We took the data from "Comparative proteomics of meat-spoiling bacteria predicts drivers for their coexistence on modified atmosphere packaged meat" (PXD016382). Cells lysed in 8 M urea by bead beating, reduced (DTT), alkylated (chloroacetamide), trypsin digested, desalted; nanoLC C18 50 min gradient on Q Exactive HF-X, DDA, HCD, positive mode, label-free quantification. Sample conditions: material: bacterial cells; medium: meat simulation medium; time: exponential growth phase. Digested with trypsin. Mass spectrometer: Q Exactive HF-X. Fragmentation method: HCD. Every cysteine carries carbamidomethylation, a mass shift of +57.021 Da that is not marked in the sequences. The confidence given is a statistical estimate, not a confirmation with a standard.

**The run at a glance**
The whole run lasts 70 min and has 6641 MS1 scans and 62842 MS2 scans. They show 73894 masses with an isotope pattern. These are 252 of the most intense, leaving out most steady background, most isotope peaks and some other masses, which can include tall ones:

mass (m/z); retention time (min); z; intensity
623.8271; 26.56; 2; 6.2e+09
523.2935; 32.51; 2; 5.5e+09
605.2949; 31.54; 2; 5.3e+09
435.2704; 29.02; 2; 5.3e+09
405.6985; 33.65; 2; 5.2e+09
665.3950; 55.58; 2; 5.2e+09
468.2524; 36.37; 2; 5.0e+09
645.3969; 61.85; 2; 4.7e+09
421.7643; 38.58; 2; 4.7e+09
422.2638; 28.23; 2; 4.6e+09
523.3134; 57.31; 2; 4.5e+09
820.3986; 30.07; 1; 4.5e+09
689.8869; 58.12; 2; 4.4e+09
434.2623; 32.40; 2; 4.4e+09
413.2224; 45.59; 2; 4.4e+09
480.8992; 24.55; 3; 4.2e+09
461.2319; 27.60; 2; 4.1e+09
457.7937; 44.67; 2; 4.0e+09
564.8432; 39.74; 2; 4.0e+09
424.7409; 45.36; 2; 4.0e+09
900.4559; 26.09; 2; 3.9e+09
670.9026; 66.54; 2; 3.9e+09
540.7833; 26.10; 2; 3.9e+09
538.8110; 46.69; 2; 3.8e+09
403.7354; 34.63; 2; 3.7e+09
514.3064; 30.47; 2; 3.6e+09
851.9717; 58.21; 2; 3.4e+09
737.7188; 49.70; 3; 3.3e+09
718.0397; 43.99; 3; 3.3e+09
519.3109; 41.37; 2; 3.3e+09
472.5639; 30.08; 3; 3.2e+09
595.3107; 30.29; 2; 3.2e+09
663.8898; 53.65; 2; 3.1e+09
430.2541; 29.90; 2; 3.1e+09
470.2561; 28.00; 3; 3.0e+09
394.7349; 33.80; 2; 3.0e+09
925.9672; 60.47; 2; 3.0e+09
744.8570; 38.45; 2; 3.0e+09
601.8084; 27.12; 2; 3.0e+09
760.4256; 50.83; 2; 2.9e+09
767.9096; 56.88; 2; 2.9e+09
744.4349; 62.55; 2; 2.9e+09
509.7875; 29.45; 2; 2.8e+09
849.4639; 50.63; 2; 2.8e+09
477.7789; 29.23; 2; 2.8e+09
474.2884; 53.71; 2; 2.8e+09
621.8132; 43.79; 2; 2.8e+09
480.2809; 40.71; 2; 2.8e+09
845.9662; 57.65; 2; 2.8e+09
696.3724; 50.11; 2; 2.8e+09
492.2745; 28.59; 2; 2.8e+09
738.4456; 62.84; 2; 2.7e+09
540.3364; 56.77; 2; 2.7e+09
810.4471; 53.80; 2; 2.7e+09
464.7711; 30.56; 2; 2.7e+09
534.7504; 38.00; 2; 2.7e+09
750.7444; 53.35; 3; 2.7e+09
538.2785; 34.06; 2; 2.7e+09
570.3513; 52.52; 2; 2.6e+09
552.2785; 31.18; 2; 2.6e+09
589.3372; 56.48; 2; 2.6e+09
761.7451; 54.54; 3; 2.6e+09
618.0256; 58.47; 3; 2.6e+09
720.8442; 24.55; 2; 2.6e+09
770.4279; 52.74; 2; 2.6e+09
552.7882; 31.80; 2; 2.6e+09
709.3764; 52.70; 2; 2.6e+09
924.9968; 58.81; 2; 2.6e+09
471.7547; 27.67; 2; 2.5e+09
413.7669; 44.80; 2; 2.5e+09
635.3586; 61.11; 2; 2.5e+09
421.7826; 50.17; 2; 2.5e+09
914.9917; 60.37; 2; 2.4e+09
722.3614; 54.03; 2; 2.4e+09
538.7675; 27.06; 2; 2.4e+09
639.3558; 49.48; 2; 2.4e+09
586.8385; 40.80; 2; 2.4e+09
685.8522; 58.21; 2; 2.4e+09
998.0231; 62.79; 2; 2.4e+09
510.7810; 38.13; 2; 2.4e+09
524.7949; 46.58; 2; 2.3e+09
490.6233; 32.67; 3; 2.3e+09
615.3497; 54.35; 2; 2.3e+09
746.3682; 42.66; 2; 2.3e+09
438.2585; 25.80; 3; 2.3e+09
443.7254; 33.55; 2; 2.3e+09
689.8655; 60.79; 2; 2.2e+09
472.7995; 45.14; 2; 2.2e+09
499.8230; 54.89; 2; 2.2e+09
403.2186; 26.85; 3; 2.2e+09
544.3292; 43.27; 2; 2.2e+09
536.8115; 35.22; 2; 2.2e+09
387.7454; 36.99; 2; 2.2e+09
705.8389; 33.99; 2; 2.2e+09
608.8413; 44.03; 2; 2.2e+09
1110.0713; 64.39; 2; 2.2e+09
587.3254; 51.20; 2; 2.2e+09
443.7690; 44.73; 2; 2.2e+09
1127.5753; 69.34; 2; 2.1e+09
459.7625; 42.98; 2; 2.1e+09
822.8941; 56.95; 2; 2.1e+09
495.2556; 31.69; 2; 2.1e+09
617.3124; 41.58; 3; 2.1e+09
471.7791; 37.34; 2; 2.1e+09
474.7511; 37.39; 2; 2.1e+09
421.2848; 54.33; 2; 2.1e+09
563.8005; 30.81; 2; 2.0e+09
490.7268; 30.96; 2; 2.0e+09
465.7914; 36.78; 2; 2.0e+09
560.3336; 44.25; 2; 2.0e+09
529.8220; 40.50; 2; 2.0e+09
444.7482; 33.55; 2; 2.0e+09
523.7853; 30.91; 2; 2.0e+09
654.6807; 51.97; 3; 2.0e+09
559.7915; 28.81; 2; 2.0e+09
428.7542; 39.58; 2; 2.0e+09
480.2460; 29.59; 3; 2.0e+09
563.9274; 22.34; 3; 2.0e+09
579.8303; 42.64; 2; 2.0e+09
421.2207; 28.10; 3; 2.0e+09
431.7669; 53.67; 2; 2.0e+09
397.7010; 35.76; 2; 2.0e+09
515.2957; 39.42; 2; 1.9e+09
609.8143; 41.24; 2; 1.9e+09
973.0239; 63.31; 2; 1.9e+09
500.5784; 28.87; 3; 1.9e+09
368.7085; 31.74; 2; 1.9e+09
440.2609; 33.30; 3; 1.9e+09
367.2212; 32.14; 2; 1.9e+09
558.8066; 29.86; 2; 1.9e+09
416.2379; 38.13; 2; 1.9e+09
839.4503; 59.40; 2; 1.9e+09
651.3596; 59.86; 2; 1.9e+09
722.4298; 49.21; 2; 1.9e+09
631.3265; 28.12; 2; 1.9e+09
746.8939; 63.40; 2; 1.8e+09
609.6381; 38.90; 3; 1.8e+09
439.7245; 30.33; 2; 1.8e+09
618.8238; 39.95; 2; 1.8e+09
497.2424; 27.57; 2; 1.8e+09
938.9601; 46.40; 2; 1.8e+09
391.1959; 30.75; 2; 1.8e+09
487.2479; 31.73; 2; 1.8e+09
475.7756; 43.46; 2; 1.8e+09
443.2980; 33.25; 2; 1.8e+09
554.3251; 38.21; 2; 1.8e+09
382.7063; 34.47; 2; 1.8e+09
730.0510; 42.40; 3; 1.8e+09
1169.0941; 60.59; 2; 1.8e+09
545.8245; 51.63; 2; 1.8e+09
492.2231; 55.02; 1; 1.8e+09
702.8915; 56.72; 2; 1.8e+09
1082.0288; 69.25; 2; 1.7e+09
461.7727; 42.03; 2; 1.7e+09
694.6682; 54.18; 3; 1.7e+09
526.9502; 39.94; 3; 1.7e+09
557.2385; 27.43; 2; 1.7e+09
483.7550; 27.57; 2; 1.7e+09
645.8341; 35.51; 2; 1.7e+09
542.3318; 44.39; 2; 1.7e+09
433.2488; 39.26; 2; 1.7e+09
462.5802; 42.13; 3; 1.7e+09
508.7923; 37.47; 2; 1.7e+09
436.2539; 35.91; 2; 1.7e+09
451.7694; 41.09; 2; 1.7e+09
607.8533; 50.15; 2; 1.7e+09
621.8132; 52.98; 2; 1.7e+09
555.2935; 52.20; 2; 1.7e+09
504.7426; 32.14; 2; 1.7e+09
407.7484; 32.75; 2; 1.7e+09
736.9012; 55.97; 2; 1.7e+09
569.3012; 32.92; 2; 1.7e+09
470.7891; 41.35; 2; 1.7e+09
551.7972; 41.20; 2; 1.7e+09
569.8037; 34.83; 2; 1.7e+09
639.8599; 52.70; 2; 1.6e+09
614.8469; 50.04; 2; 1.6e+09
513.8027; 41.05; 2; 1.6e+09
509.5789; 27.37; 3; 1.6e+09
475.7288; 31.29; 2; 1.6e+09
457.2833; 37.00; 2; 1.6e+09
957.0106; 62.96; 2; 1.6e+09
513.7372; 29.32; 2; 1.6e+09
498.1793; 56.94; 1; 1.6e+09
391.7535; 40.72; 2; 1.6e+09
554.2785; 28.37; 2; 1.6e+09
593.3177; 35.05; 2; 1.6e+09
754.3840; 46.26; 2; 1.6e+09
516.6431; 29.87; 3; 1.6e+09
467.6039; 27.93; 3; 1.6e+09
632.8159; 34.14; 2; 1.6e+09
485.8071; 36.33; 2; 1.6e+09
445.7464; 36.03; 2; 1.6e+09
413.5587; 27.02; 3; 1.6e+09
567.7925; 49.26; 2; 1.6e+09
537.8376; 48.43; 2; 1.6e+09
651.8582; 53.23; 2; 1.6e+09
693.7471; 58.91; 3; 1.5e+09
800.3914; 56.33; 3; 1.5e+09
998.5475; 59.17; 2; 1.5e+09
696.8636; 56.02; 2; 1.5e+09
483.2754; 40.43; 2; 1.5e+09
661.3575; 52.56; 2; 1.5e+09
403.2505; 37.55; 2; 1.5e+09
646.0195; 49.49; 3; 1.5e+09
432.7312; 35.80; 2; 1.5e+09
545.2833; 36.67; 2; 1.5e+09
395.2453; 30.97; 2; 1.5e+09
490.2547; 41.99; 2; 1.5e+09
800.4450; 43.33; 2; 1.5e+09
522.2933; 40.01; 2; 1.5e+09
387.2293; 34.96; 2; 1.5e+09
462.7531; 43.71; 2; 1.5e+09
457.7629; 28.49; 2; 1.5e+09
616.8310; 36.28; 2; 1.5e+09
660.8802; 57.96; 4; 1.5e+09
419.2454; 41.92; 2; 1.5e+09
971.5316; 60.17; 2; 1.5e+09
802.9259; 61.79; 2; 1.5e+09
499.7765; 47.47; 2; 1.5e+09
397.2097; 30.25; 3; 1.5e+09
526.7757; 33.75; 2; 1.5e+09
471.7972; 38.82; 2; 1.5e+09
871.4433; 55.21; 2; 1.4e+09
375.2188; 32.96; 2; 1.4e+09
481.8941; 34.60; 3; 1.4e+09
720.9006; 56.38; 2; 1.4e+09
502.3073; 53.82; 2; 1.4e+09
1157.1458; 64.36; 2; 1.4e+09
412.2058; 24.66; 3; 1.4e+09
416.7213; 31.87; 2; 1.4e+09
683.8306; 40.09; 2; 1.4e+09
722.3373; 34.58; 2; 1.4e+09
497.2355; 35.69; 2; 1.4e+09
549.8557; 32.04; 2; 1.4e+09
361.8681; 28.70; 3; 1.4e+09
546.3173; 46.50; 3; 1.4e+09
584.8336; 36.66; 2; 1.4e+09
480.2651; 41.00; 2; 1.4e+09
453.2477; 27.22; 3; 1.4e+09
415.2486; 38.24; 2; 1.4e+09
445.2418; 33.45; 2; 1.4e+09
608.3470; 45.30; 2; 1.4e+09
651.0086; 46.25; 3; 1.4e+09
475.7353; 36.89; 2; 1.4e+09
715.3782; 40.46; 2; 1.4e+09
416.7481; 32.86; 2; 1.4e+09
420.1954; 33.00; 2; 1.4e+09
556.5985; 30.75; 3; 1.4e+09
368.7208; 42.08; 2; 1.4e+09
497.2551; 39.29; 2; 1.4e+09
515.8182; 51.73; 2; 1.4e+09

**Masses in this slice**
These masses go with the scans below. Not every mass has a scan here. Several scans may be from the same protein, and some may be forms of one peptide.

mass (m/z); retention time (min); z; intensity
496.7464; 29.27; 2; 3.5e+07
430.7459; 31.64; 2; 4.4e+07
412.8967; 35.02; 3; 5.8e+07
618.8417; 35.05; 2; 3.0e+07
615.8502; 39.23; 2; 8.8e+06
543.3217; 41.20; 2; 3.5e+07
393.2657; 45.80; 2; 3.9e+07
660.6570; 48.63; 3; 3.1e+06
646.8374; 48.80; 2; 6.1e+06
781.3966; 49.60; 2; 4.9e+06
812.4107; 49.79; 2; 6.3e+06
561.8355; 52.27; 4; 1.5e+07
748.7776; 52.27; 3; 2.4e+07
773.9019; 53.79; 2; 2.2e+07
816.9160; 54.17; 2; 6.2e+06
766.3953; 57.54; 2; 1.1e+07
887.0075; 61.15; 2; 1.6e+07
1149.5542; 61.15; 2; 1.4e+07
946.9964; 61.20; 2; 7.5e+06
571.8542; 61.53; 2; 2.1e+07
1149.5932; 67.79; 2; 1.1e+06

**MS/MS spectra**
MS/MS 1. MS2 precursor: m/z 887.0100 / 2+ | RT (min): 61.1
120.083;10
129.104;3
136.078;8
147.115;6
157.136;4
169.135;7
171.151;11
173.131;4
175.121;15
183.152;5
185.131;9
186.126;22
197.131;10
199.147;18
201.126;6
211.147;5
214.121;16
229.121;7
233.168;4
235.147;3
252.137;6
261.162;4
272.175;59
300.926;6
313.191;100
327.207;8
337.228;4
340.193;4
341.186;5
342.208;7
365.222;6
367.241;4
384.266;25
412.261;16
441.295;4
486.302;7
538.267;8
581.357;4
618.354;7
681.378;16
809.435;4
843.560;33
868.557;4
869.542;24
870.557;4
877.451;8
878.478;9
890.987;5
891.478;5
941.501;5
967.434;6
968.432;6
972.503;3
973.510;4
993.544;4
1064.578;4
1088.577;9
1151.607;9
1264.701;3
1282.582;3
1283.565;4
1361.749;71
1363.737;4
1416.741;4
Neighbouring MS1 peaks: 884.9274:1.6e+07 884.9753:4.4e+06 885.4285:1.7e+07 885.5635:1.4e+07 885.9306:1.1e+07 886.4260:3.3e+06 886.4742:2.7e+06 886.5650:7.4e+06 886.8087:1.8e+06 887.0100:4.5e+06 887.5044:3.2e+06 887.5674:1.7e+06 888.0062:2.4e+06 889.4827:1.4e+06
Candidate peptides:
1) VVNVPLSADFITQLEK - confident
Assigned peaks:
* 120.083 = immonium F
* 129.104 = y1-18
* 147.115 = y1
* 169.135 = int(VP-28)
* 171.151 = a2
* 173.131 = int(LS-28)
* 183.152 = int(PL-28)
* 186.126 = int(VN-28)
* 197.131 = int(VP)
* 199.147 = b2
* 201.126 = int(LS)
* 211.147 = int(PL)
* 214.121 = int(VN)
* 233.168 = int(FI-28)
* 261.162 = int(FI)
* 313.191 = b3
* 384.266 = a4
* 412.261 = b4
* 618.354 = y5
* 681.378 = y12^2
* 993.544 = y8
* 1064.578 = y9
* 1151.607 = y10
* 1264.701 = y11
* 1361.749 = y12

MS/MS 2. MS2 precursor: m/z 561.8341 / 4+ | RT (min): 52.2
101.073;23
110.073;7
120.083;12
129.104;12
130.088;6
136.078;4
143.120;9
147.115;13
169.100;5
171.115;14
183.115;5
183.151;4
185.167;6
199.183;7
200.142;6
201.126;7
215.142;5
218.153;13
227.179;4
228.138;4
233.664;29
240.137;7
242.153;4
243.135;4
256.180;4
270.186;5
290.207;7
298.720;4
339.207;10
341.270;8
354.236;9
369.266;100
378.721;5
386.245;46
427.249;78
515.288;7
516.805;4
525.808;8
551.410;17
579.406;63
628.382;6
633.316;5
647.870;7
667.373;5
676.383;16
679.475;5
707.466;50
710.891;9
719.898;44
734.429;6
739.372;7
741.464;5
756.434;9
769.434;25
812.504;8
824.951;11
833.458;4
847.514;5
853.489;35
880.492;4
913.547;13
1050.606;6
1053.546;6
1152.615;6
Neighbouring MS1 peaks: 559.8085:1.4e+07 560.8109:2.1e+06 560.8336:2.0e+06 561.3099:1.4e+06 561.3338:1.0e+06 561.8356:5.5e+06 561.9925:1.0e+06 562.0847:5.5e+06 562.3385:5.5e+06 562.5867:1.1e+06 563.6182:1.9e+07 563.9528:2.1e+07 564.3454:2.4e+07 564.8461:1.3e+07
Candidate peptides:
1) RVIPLQVSGPFHTALLEPAAK - confident
Assigned peaks:
* 101.073 = immonium Q
* 110.073 = immonium H
* 120.083 = immonium F
* 129.104 = y1-18
* 130.088 = y1-17
* 147.115 = y1
* 169.100 = int(PA)
* 199.183 = int(LL-28)
* 200.142 = y2-18
* 201.126 = y2-17
* 215.142 = int(LE-28)
* 218.153 = y2
* 227.179 = int(LL)
* 228.138 = int(QV)
* 233.664 = b4^2
* 240.137 = int(PAA)
* 242.153 = int(LQ)
* 243.135 = int(LE)
* 256.180 = b2
* 290.207 = b5^2
* 339.207 = int(PLQ)
* 341.270 = a3
* 354.236 = b6^2
* 369.266 = b3
* 386.245 = y4
* 515.288 = y5
* 516.805 = y10-18^2
* 525.808 = y10^2
* 551.410 = a5
* 579.406 = b5
* 647.870 = y12^2
* 667.373 = y13-18^2
* 676.383 = y13^2
* 679.475 = a6
* 707.466 = b6
* 710.891 = y14-18^2
* 719.898 = y14^2
* 741.464 = y7
* 769.434 = y15^2
* 812.504 = y8
* 824.951 = y16-17^2
* 833.458 = y16^2
* 913.547 = y9
* 1050.606 = y10

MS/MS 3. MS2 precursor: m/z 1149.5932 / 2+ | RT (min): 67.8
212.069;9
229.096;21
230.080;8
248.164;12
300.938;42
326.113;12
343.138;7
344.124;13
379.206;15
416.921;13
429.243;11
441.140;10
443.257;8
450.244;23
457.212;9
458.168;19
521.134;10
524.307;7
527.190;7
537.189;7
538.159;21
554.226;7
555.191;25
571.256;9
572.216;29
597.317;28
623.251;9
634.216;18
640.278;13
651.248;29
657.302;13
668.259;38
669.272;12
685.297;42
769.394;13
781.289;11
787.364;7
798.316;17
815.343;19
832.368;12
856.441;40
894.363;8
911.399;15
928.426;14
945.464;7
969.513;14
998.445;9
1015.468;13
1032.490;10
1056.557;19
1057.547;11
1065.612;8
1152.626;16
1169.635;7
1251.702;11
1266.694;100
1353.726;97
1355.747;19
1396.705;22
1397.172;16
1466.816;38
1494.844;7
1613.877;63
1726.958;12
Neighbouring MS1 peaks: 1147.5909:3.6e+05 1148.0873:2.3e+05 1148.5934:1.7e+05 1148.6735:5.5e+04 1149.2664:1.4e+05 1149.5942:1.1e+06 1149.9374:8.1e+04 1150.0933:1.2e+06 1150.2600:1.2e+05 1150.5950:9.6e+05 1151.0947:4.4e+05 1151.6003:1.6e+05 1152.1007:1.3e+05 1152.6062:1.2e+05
Candidate peptides:
1) NNNDNIFLSPLSISTAFAMTK - confident
Assigned peaks:
* 212.069 = b2-17
* 229.096 = b2
* 230.080 = int(ND)
* 248.164 = y2
* 326.113 = b3-17
* 343.138 = b3
* 344.124 = int(NND)
* 379.206 = y3
* 441.140 = b4-17
* 450.244 = y4
* 457.212 = int(NDNI)
* 458.168 = b4
* 555.191 = b5-17
* 572.216 = b5
* 597.317 = y5
* 657.302 = a6
* 685.297 = b6
* 769.394 = y7
* 815.343 = b7-17
* 832.368 = b7
* 856.441 = y8
* 928.426 = b8-17
* 945.464 = b8
* 969.513 = y9
* 1015.468 = b9-17
* 1032.490 = b9
* 1056.557 = y10
* 1152.626 = y11-17
* 1169.635 = y11
* 1266.694 = y12
* 1353.726 = y13
* 1466.816 = y14
* 1613.877 = y15
* 1726.958 = y16

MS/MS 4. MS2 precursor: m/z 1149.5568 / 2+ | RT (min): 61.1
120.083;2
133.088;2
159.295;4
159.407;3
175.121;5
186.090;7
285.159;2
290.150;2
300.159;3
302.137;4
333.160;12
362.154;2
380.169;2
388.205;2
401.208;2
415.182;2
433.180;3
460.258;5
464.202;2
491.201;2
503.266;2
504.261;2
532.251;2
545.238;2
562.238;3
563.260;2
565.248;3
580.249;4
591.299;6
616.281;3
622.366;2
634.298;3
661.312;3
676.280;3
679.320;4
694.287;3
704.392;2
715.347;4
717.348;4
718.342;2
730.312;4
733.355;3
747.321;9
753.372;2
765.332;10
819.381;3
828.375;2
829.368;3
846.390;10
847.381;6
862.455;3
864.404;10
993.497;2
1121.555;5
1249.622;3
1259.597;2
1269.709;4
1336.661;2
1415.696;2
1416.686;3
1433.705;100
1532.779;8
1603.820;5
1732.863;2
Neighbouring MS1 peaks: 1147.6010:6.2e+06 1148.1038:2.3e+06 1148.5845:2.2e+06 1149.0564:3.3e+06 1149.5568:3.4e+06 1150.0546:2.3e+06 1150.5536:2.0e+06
Candidate peptides:
1) GQFMTEAVPSGAGAMSAIMGLDR isolated at M+1 - confident
Assigned peaks:
* 120.083 = immonium F
* 175.121 = y1
* 186.090 = b2
* 290.150 = y2
* 300.159 = int(EAV)
* 302.137 = int(TEA)
* 333.160 = b3
* 380.169 = int(FMT)
* 401.208 = int(TEAV)
* 433.180 = int(MTEA)
* 460.258 = y4
* 464.202 = b4
* 565.248 = b5
* 591.299 = y5
* 676.280 = b6-18
* 694.287 = b6
* 704.392 = y6
* 717.348 = y15^2
* 747.321 = b7-18
* 765.332 = b7
* 846.390 = b8-18
* 847.381 = b8-17
* 862.455 = y8
* 864.404 = b8
* 993.497 = y9
* 1121.555 = y11
* 1249.622 = y13
* 1336.661 = y14
* 1415.696 = y15-18
* 1416.686 = y15-17
* 1433.705 = y15
* 1532.779 = y16
* 1603.820 = y17
* 1732.863 = y18

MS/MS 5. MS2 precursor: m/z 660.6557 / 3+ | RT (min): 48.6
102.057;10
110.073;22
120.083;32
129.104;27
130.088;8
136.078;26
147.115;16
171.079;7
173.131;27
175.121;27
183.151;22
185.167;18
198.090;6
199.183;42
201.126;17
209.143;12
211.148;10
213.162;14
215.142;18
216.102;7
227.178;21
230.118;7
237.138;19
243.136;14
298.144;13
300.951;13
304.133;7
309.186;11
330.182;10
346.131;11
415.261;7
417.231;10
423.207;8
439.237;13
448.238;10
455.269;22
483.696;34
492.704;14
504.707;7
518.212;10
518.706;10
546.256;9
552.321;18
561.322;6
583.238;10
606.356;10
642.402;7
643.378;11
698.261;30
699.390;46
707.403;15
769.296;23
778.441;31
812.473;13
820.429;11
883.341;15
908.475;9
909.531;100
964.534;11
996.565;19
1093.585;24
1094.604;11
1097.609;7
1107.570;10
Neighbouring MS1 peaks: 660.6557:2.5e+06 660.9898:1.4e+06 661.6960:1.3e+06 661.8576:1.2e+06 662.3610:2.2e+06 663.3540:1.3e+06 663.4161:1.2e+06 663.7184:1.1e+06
Candidate peptides:
1) HVDACDANTSPIFLTYR - confident
Assigned peaks:
* 110.073 = immonium H
* 120.083 = immonium F
* 136.078 = immonium Y
* 175.121 = y1
* 183.151 = int(PI-28)
* 198.090 = int(NT-18)
* 209.143 = a2
* 211.148 = int(PI)
* 215.142 = int(LT)
* 216.102 = int(NT)
* 237.138 = b2
* 423.207 = b4
* 439.237 = y3
* 455.269 = y7^2
* 483.696 = b9-18^2
* 492.704 = b9^2
* 552.321 = y4
* 583.238 = b5
* 698.261 = b6
* 699.390 = y5
* 769.296 = b7
* 812.473 = y6
* 883.341 = b8
* 909.531 = y7
* 996.565 = y8
* 1097.609 = y9

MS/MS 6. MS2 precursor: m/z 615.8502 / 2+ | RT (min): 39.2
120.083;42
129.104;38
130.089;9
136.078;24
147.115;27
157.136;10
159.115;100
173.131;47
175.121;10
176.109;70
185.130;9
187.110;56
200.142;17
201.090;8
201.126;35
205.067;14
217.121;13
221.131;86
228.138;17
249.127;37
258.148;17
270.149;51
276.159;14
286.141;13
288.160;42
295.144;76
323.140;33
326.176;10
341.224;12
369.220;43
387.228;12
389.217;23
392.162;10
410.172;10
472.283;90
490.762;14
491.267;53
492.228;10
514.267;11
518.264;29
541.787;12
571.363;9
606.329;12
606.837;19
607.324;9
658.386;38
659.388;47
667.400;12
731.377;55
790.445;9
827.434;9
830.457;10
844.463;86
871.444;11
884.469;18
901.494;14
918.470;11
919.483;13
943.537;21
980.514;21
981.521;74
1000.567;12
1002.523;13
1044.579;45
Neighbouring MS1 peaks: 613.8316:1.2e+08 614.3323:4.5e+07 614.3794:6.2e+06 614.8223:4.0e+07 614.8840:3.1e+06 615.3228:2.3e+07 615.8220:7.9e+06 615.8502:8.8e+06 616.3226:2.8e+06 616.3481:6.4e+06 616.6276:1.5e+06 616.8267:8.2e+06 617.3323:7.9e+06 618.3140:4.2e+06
Candidate peptides:
1) SVTVLNVENQK - fairly confident
Assigned peaks:
* 129.104 = y1-18
* 130.089 = y1-17
* 147.115 = y1
* 159.115 = a2
* 187.110 = b2
* 258.148 = y2-17
* 270.149 = b3-18
* 288.160 = b3
* 369.220 = b4-18
* 387.228 = b4
* 389.217 = y3
* 518.264 = y4
* 606.837 = p-18^2
* 607.324 = p-17^2
* 731.377 = y6
* 827.434 = y7-17
* 844.463 = y7
* 943.537 = y8
* 1044.579 = y9
Further peaks fit a co-eluting peptide: QTVAYANLPPR (2+, m/z 615.35): y1 175.121, y6 667.400, y7 830.457, y8 901.494, y9 1000.567

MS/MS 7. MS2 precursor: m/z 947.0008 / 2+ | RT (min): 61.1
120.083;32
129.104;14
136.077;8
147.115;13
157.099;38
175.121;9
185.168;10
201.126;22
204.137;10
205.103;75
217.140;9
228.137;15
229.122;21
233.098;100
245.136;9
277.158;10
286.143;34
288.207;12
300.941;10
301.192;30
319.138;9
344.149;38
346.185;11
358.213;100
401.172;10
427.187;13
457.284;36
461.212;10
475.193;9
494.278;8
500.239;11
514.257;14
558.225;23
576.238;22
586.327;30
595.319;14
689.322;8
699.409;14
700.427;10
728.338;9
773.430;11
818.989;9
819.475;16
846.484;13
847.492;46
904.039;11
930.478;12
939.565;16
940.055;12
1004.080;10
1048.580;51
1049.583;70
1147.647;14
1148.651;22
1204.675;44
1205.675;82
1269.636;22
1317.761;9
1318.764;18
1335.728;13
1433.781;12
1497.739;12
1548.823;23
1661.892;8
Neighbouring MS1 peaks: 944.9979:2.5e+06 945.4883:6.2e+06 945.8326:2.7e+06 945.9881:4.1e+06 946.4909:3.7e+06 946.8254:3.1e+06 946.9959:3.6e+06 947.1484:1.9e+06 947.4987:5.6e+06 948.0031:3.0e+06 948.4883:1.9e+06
Candidate peptides:
1) TMIDDLGVTTFIEVGPGK - confident
Assigned peaks:
* 120.083 = immonium F
* 129.104 = y1-18
* 147.115 = y1
* 157.099 = int(GV)
* 201.126 = int(VT)
* 204.137 = y2
* 205.103 = a2
* 217.140 = int(MI-28)
* 229.122 = int(ID)
* 233.098 = b2
* 245.136 = int(MI)
* 286.143 = int(DLG)
* 301.192 = y3
* 344.149 = int(IDD)
* 346.185 = b3
* 358.213 = y4
* 401.172 = int(DDLG)
* 457.284 = y5
* 461.212 = b4
* 475.193 = int(MIDD)
* 558.225 = b5-18
* 576.238 = b5
* 586.327 = y6
* 689.322 = b6
* 699.409 = y7
* 728.338 = b7-18
* 846.484 = y8
* 1048.580 = y10
* 1147.647 = y11
* 1204.675 = y12
* 1317.761 = y13

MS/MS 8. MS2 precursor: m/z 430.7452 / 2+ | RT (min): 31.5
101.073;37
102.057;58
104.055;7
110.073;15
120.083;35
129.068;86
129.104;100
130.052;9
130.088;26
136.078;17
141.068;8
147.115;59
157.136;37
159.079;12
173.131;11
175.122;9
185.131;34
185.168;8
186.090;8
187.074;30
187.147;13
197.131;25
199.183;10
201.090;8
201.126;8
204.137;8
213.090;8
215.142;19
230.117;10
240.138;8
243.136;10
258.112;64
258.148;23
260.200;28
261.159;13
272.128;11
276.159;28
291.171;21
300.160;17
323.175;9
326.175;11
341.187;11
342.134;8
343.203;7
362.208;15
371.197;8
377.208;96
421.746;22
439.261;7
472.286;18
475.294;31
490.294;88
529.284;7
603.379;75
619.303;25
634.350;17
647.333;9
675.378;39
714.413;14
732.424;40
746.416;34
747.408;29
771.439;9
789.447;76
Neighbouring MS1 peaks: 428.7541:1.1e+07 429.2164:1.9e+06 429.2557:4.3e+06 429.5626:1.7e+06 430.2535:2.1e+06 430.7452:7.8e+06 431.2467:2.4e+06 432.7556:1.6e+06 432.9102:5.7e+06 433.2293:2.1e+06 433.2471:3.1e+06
Candidate peptides:
1) AGEILTEK - confident
Assigned peaks:
* 101.073 = a2
* 102.057 = immonium E
* 129.068 = b2
* 129.104 = y1-18
* 130.088 = y1-17
* 147.115 = y1
* 159.079 = int(GE-28)
* 187.074 = int(GE)
* 187.147 = int(LT-28)
* 197.131 = int(LT-18)
* 215.142 = int(LT)
* 230.117 = a3
* 243.136 = int(EI)
* 258.112 = b3
* 258.148 = y2-18
* 276.159 = y2
* 300.160 = int(GEI)
* 343.203 = a4
* 371.197 = b4
* 377.208 = y3
* 472.286 = y4-18
* 490.294 = y4
* 603.379 = y5
* 714.413 = y6-18
* 732.424 = y6
* 771.439 = y7-18
* 789.447 = y7

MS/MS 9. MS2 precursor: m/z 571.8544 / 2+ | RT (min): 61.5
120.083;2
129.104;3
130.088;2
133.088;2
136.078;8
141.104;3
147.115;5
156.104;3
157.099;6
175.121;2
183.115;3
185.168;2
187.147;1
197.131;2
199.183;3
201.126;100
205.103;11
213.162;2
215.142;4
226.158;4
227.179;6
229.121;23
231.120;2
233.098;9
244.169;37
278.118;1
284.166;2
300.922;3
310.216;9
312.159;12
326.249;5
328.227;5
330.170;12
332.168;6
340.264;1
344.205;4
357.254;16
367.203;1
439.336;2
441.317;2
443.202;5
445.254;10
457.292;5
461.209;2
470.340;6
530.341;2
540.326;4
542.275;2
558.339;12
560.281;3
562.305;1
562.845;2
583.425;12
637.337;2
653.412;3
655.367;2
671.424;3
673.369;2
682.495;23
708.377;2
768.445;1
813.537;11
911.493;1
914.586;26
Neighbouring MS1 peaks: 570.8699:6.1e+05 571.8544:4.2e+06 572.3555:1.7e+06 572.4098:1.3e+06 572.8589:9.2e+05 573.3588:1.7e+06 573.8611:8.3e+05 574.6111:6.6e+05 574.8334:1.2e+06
Candidate peptides:
1) DITMVLILPK - confident
Assigned peaks:
* 129.104 = y1-18
* 130.088 = y1-17
* 147.115 = y1
* 185.168 = int(VL-28)
* 187.147 = int(IT-28)
* 197.131 = int(IT-18)
* 199.183 = int(LI-28)
* 201.126 = a2
* 205.103 = int(TM-28)
* 213.162 = int(VL)
* 215.142 = int(IT)
* 226.158 = y2-18
* 227.179 = int(LI)
* 229.121 = b2
* 231.120 = int(MV)
* 233.098 = int(TM)
* 244.169 = y2
* 312.159 = b3-18
* 326.249 = int(VLI)
* 330.170 = b3
* 332.168 = int(TMV)
* 340.264 = int(LIL)
* 344.205 = int(MVL)
* 357.254 = y3
* 439.336 = int(VLIL)
* 443.202 = b4-18
* 445.254 = int(ITMV)
* 457.292 = int(MVLI)
* 461.209 = b4
* 470.340 = y4
* 542.275 = b5-18
* 560.281 = b5
* 562.845 = p-18^2
* 583.425 = y5
* 673.369 = b6
* 682.495 = y6
* 768.445 = b7-18
* 813.537 = y7
* 914.586 = y8

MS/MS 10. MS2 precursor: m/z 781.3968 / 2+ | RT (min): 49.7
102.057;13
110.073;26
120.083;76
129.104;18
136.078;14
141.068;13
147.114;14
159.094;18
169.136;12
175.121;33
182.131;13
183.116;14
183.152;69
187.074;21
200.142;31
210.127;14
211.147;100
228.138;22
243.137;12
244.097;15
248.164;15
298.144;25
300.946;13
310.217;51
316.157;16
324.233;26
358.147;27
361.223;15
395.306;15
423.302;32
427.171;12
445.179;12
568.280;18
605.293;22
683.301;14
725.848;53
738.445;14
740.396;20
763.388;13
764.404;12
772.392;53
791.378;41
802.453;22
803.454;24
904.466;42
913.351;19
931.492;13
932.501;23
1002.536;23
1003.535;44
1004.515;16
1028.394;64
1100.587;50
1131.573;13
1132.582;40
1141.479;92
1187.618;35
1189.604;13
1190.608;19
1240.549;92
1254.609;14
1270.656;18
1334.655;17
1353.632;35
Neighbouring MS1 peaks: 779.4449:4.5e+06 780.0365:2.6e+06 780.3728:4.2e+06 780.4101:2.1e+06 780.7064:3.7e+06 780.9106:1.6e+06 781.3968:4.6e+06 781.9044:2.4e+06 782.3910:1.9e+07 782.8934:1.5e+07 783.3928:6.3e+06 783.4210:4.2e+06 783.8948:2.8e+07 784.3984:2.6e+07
Candidate peptides:
1) QVM[+15.9949]SPVLWEDSVR - confident
Assigned peaks:
* 102.057 = immonium E
* 159.094 = immonium W
* 175.121 = y1
* 200.142 = a2
* 210.127 = b2-18
* 228.138 = b2
* 310.217 = int(PVL)
* 358.147 = b3-17
* 361.223 = y3
* 445.179 = b4-17
* 605.293 = y5
* 772.392 = p-18^2
* 791.378 = y6
* 904.466 = y7
* 1003.535 = y8
* 1100.587 = y9
* 1187.618 = y10
* 1270.656 = y11-64
* 1334.655 = y11
Further peaks fit a co-eluting peptide: IPIVLDDDDYTER (2+, m/z 782.39): b2 211.147, b3 324.233, b4 423.302, y4 568.280, y8 1028.394, y9 1141.479, y10 1240.549, y11 1353.632

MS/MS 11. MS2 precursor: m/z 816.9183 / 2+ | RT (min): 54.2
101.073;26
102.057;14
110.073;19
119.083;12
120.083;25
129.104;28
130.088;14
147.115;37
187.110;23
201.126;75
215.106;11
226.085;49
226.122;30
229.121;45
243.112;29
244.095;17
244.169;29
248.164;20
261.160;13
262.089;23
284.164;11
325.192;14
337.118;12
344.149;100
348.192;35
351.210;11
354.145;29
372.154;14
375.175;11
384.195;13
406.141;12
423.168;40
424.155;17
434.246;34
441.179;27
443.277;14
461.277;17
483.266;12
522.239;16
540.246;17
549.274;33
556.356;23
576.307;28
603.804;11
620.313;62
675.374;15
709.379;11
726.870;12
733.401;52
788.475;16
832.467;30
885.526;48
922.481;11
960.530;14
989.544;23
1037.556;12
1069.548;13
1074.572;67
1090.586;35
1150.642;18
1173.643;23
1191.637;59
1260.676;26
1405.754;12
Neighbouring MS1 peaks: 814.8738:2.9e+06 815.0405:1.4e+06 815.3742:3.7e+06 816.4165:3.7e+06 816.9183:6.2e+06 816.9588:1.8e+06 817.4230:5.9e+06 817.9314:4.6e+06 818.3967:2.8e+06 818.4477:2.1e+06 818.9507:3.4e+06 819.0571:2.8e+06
Candidate peptides:
1) ENQSVNQVIADWTK isolated at M+1 - confident
Assigned peaks:
* 101.073 = immonium Q
* 102.057 = a1
* 129.104 = y1-18
* 130.088 = y1-17
* 147.115 = y1
* 226.085 = b2-18
* 244.095 = b2
* 248.164 = y2
* 354.145 = b3-18
* 372.154 = b3
* 434.246 = y3
* 441.179 = b4-18
* 540.246 = b5-18
* 549.274 = y4
* 620.313 = y5
* 733.401 = y6
* 832.467 = y7
* 960.530 = y8
* 1074.572 = y9
* 1173.643 = y10
* 1260.676 = y11

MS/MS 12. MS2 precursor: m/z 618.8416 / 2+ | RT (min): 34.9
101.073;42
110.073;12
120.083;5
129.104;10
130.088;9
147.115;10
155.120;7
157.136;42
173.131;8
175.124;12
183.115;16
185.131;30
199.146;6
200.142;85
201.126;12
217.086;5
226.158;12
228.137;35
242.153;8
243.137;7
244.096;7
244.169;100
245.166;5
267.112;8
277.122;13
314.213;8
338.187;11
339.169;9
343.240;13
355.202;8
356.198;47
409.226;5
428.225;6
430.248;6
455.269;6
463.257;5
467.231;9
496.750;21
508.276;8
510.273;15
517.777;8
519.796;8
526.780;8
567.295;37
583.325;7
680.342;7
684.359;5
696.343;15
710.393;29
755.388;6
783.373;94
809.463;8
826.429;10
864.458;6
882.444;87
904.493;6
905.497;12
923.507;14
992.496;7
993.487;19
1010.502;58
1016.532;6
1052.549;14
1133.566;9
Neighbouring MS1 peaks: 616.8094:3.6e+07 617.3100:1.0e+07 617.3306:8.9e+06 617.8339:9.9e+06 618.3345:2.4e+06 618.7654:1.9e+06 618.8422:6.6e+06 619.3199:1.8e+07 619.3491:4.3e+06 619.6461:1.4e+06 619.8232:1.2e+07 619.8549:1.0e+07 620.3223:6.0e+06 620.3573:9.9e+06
Candidate peptides:
1) ALENVSIHEPK - confident
Assigned peaks:
* 110.073 = immonium H
* 129.104 = y1-18
* 130.088 = y1-17
* 147.115 = y1
* 157.136 = a2
* 185.131 = b2
* 226.158 = y2-18
* 244.169 = y2
* 338.187 = int(SIH)
* 355.202 = y3-18
* 467.231 = int(SIHE)
* 510.273 = y4
* 517.777 = y9-18^2
* 526.780 = y9^2
* 583.325 = y10^2
* 710.393 = y6
* 809.463 = y7
* 905.497 = y8-18
* 923.507 = y8
* 1052.549 = y9

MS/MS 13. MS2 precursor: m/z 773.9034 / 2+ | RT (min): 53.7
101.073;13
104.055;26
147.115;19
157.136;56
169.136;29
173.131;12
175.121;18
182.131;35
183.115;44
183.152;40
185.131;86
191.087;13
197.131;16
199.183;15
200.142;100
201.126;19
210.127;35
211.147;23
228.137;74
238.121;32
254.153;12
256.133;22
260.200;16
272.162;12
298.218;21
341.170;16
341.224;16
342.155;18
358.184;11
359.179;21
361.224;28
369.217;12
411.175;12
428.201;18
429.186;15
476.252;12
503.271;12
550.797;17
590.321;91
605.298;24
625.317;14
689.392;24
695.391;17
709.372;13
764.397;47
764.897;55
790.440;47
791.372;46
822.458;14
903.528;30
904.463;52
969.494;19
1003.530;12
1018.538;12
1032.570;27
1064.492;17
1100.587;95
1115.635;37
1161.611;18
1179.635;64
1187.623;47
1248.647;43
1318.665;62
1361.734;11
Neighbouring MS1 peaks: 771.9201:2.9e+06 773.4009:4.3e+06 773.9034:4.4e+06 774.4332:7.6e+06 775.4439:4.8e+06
Candidate peptides:
1) QVMSPVLWEDSVR isolated at M+1 - confident
Assigned peaks:
* 101.073 = a1
* 104.055 = immonium M
* 169.136 = int(PV-28)
* 175.121 = y1
* 197.131 = int(PV)
* 200.142 = a2
* 210.127 = b2-18
* 228.137 = b2
* 341.170 = b3-18
* 342.155 = b3-17
* 359.179 = b3
* 361.224 = y3
* 428.201 = b4-18
* 429.186 = b4-17
* 476.252 = y4
* 550.797 = y9^2
* 605.298 = y5
* 709.372 = y12^2
* 764.397 = p-18^2
* 764.897 = p-18^2+i
* 791.372 = y6
* 904.463 = y7
* 1003.530 = y8
* 1100.587 = y9
* 1187.623 = y10
* 1318.665 = y11

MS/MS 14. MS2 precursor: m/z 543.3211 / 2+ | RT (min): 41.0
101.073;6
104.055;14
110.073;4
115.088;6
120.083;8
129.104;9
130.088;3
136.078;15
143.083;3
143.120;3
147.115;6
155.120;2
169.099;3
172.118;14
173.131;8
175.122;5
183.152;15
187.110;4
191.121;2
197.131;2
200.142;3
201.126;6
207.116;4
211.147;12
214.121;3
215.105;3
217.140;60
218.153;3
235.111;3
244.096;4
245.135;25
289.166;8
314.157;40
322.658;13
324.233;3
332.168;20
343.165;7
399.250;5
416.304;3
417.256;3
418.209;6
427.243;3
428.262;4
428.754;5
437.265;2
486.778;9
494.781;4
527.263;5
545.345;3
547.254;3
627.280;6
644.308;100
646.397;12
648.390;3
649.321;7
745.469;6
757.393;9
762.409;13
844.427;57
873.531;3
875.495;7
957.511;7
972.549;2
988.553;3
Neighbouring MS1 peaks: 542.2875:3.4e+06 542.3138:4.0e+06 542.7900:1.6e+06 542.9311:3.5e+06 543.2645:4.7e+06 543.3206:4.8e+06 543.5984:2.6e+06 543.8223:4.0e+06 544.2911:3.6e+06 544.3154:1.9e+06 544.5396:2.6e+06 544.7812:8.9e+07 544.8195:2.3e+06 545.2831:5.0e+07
Candidate peptides:
1) LPIISNTEAK - fairly confident
Assigned peaks:
* 129.104 = y1-18
* 130.088 = y1-17
* 147.115 = y1
* 183.152 = a2
* 200.142 = y2-18
* 201.126 = y2-17
* 211.147 = b2
* 218.153 = y2
* 324.233 = b3
* 486.778 = y9^2
* 649.321 = y6
* 762.409 = y7
* 875.495 = y8
* 972.549 = y9

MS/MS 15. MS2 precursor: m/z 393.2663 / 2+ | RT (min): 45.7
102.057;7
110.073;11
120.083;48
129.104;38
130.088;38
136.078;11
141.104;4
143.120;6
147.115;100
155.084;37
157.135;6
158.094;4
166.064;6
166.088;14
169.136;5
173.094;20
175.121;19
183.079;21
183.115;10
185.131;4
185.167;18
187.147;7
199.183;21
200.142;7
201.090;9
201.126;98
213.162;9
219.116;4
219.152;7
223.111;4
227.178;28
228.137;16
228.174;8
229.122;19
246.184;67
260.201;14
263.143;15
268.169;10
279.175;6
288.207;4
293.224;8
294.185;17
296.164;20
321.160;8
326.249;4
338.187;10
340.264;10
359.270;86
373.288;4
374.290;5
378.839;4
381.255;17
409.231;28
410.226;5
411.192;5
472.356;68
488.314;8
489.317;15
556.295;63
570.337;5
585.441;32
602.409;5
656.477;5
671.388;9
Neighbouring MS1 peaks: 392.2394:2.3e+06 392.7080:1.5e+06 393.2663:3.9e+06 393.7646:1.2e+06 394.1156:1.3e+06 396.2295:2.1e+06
Candidate peptides:
1) EALLLVK - confident
Assigned peaks:
* 102.057 = a1
* 129.104 = y1-18
* 130.088 = y1-17
* 147.115 = y1
* 173.094 = a2
* 183.079 = b2-18
* 201.090 = b2
* 228.174 = y2-18
* 246.184 = y2
* 293.224 = y5^2
* 296.164 = b3-18
* 326.249 = int(LLV)
* 340.264 = int(LLL)
* 359.270 = y3
* 472.356 = y4
* 585.441 = y5
* 656.477 = y6

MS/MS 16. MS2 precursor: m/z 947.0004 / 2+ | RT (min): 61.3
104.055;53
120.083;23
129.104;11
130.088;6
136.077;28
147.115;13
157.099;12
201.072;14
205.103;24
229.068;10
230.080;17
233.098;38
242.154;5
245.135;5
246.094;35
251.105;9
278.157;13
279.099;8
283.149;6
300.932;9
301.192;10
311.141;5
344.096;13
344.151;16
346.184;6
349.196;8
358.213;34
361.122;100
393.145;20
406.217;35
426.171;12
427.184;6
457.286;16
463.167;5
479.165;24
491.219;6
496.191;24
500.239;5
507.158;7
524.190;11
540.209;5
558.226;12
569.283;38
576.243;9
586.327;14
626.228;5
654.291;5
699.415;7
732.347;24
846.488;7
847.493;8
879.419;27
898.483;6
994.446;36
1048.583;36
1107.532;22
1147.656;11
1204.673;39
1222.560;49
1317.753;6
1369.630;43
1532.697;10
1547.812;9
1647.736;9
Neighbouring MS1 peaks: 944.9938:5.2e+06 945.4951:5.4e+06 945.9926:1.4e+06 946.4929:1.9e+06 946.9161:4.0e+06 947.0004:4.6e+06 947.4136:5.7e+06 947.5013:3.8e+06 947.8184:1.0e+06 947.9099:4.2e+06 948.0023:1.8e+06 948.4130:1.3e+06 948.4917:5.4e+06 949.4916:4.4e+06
Same precursor as scan 7 and at about the same time. The peaks in common include that scan's y5, y6, y7, y8, y10, y11, y12 and y13.
Candidate peptides:
1) TMIDDLGVTTFIEVGPGK - confident
Assigned peaks:
* 104.055 = immonium M
* 120.083 = immonium F
* 129.104 = y1-18
* 130.088 = y1-17
* 147.115 = y1
* 205.103 = a2
* 233.098 = b2
* 301.192 = y3
* 344.151 = int(IDD)
* 346.184 = b3
* 358.213 = y4
* 457.286 = y5
* 558.226 = b5-18
* 576.243 = b5
* 586.327 = y6
* 699.415 = y7
* 846.488 = y8
* 1048.583 = y10
* 1147.656 = y11
* 1204.673 = y12
* 1317.753 = y13
* 1547.812 = y15
Further peaks fit a co-eluting peptide: MNDYFDLDFYYGAMK (2+, m/z 946.91): b2 246.094, y2 278.157, y3 349.196, b3 361.122, y4 406.217, b4 524.190, y5 569.283, y6 732.347, y7 879.419, y8 994.446, y9 1107.532, y10 1222.560, y11 1369.630, y12 1532.697, y13 1647.736

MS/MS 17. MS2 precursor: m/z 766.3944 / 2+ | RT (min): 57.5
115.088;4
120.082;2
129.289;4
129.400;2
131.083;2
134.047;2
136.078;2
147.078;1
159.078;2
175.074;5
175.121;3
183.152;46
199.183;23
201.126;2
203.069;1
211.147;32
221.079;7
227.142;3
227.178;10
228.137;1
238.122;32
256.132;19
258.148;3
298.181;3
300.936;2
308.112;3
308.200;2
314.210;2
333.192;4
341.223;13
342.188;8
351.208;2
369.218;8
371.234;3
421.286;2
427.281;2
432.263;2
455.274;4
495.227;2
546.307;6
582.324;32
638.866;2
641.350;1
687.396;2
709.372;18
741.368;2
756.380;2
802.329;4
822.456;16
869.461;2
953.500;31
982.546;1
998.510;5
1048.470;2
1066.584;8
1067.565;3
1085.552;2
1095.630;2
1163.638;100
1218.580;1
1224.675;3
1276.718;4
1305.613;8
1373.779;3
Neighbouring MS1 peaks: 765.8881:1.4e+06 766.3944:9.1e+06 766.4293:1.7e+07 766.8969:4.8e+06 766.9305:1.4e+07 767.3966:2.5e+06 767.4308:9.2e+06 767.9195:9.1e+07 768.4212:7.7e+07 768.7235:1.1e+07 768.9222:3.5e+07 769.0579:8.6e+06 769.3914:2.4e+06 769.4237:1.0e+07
Candidate peptides:
1) LLSGLFVHDLESSD - fairly confident
Assigned peaks:
* 120.082 = immonium F
* 134.047 = y1
* 199.183 = a2
* 203.069 = y2-18
* 221.079 = y2
* 227.178 = b2
* 308.112 = y3
* 314.210 = b3
* 371.234 = b4
* 802.329 = y7
* 982.546 = b9
* 1048.470 = y9
* 1095.630 = b10
* 1218.580 = y11
* 1224.675 = b11
* 1305.613 = y12
Further peaks fit a co-eluting peptide: ASPLPIMIYNVSAR (2+, m/z 766.43): b2 159.078, y1 175.121, b3 256.132, y3 333.192, b4 369.218, y4 432.263, y5 546.307, y6 709.372, y7 822.456, y8 953.500, y9 1066.584, y10 1163.638, y11 1276.718, y12 1373.779

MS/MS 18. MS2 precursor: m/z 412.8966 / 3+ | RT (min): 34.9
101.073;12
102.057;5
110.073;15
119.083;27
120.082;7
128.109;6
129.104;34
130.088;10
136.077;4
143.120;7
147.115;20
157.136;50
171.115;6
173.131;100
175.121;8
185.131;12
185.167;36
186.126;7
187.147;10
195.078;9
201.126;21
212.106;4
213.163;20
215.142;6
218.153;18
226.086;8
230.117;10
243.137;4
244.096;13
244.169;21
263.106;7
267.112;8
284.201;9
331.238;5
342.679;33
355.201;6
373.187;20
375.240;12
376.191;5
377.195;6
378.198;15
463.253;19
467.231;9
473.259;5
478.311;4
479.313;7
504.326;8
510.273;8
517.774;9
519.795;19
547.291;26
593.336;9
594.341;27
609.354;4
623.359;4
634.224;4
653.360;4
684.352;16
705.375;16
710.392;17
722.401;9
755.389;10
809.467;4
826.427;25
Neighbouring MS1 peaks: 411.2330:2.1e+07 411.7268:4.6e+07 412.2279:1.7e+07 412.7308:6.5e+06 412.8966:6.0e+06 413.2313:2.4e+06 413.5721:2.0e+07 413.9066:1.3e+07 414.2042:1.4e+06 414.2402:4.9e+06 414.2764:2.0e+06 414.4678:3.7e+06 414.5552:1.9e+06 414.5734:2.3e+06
The same neutral mass as scan 12, in a different charge state and at about the same time. Recurring here: scan 12's b2, y1, y2, y4, y6 and y7.
Candidate peptides:
1) ALENVSIHEPK - confident
Assigned peaks:
* 102.057 = immonium E
* 110.073 = immonium H
* 129.104 = y1-18
* 130.088 = y1-17
* 147.115 = y1
* 157.136 = a2
* 185.131 = b2
* 244.169 = y2
* 355.201 = y3-18
* 510.273 = y4
* 517.774 = y9-18^2
* 623.359 = y5
* 710.392 = y6
* 809.467 = y7

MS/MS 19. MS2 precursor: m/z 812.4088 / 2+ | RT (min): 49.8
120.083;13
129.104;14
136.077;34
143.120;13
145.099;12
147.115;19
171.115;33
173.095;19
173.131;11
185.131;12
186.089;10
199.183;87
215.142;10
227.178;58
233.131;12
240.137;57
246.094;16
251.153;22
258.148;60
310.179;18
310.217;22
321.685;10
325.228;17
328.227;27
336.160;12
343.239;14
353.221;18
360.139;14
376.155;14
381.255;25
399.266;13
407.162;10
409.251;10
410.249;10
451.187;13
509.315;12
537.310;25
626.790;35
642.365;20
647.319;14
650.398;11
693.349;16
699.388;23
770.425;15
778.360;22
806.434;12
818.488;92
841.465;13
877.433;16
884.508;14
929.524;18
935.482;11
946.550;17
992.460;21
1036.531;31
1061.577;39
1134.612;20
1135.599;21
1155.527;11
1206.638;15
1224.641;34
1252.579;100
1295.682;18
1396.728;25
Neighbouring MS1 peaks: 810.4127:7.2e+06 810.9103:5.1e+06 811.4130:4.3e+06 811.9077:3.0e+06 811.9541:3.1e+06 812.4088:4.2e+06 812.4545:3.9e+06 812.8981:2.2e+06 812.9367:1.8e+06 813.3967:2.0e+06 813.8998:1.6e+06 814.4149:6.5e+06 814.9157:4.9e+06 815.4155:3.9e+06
Candidate peptides:
1) VASLPYDVMNSAEAR isolated at M+1 - confident
Assigned peaks:
* 136.077 = immonium Y
* 143.120 = a2
* 171.115 = b2
* 240.137 = b3-18
* 258.148 = b3
* 353.221 = b4-18
* 376.155 = int(PYD)
* 626.790 = y11^2
* 647.319 = y6
* 778.360 = y7
* 877.433 = y8
* 992.460 = y9
* 1155.527 = y10
* 1252.579 = y11

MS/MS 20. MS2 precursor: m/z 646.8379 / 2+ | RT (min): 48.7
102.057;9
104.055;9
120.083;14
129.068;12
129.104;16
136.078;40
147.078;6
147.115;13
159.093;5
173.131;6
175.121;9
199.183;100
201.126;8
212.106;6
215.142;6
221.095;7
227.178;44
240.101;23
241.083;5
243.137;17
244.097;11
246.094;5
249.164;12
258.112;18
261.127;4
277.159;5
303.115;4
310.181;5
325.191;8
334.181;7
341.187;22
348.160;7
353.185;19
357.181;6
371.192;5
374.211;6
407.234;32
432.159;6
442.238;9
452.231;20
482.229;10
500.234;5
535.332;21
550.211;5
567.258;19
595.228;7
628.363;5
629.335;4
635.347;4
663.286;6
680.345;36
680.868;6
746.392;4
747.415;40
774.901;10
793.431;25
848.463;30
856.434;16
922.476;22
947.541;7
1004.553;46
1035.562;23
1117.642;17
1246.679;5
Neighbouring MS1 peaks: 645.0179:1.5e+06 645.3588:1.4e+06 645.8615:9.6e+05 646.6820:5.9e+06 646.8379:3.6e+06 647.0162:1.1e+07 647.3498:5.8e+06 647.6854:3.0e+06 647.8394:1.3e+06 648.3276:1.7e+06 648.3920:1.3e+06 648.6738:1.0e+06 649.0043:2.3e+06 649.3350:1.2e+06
Candidate peptides:
1) EQLEILDYNR - confident
Assigned peaks:
* 102.057 = a1
* 136.078 = immonium Y
* 175.121 = y1
* 240.101 = b2-18
* 241.083 = b2-17
* 258.112 = b2
* 353.185 = b3-18
* 452.231 = y3
* 482.229 = b4-18
* 567.258 = y4
* 680.345 = y5
* 793.431 = y6
* 922.476 = y7
* 1035.562 = y8
Further peaks fit a co-eluting peptide: ILYGMNELGVTPDKPYK (3+, m/z 646.68): y1 147.115, b2 227.178, y2 310.181, y3 407.234, y4 535.332, y6 747.415, y7 848.463, y9 1004.553, y10 1117.642, y11 1246.679

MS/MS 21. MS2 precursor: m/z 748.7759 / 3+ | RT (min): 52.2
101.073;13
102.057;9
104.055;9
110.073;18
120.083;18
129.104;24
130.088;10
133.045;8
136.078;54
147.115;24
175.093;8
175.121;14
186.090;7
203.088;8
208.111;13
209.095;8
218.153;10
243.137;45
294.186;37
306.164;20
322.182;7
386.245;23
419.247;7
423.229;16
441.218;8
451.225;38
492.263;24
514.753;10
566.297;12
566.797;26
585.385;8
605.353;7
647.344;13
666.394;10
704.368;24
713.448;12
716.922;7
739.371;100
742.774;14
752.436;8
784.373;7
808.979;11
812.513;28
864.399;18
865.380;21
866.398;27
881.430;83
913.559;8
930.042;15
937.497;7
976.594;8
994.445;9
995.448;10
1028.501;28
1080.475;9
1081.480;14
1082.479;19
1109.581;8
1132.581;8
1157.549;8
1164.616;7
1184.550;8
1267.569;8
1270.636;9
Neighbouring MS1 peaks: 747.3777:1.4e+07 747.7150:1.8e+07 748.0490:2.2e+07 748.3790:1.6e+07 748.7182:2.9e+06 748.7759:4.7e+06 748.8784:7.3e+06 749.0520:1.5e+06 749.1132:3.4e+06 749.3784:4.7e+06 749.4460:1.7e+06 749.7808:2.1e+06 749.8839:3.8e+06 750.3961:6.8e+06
The same neutral mass as scan 2, at another charge and at about the same time. Recurring here: scan 2's y1, y2 and y4.
Candidate peptides:
1) RVIPLQVSGPFHTALLEPAAK - fairly confident
Assigned peaks:
* 101.073 = immonium Q
* 102.057 = immonium E
* 110.073 = immonium H
* 120.083 = immonium F
* 129.104 = y1-18
* 130.088 = y1-17
* 147.115 = y1
* 218.153 = y2
* 386.245 = y4
* 666.394 = b12^2
* 716.922 = b13^2
* 742.774 = p-18^3
* 752.436 = b14^2
* 808.979 = b15^2
* 930.042 = b17^2
Further peaks fit a co-eluting peptide: KPVFLQVYGQSECGPMIMR (3+, m/z 747.38): y1 175.121, y2 306.164, y3 419.247, b5 585.385, y5 647.344, y6 704.368, b6 713.448, b7 812.513, y7 864.399, y9 1080.475

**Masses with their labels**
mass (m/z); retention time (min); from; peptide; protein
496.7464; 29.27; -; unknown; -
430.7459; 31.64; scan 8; AGEILTEK; fabD
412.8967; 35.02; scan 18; ALENVSIHEPK; fabD
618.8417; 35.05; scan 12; ALENVSIHEPK; fabD
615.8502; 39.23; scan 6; SVTVLNVENQK; fabD
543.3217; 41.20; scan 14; LPIISNTEAK; fabD
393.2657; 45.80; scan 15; EALLLVK; fabD
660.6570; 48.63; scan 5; HVDACDANTSPIFLTYR; DUF1015 family protein (A0AAW9JYB5)
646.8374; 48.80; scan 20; EQLEILDYNR; DUF1015 family protein (A0AAW9JYB5)
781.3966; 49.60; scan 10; QVM[+15.9949]SPVLWEDSVR; fabD
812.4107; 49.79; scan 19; VASLPYDVMNSAEAR isolated at M+1; DUF1015 family protein (A0AAW9JYB5)
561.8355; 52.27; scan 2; RVIPLQVSGPFHTALLEPAAK; fabD
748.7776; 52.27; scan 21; RVIPLQVSGPFHTALLEPAAK; fabD
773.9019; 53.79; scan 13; QVMSPVLWEDSVR isolated at M+1; fabD
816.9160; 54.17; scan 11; ENQSVNQVIADWTK isolated at M+1; DUF1015 family protein (A0AAW9JYB5)
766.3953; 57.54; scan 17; LLSGLFVHDLESSD; DUF1015 family protein (A0AAW9JYB5)
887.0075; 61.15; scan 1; VVNVPLSADFITQLEK; DUF1015 family protein (A0AAW9JYB5)
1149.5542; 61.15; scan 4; GQFMTEAVPSGAGAMSAIMGLDR isolated at M+1; fabD
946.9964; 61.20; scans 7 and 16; TMIDDLGVTTFIEVGPGK; fabD
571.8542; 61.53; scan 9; DITMVLILPK; SERPINC1 of Bos taurus, a contaminant
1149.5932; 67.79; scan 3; NNNDNIFLSPLSISTAFAMTK; SERPINC1 of Bos taurus, a contaminant

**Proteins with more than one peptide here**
- Scans 1, 5, 11, 17, 19 and 20: 6 peptides of DUF1015 family protein (RAK27_00850, A0AAW9JYB5). These scans cover residues 20-34, 136-166, 250-275 and 402-415 of its 415 residues.
- Scans 2, 4, 6, 7, 8, 10, 12, 13, 14, 15, 16, 18 and 21: 9 peptides of Malonyl CoA-acyl carrier protein transacylase (fabD, A0AAW9K019). These scans cover residues 106-112, 115-137, 176-183, 187-207, 212-232, 247-277 and 289-299 of its 311 residues.
- Scans 3 and 9: 2 peptides of Antithrombin-III (SERPINC1, P41361, Bos taurus), a common contaminant. These scans cover residues 104-124 and 311-320 of its 465 residues.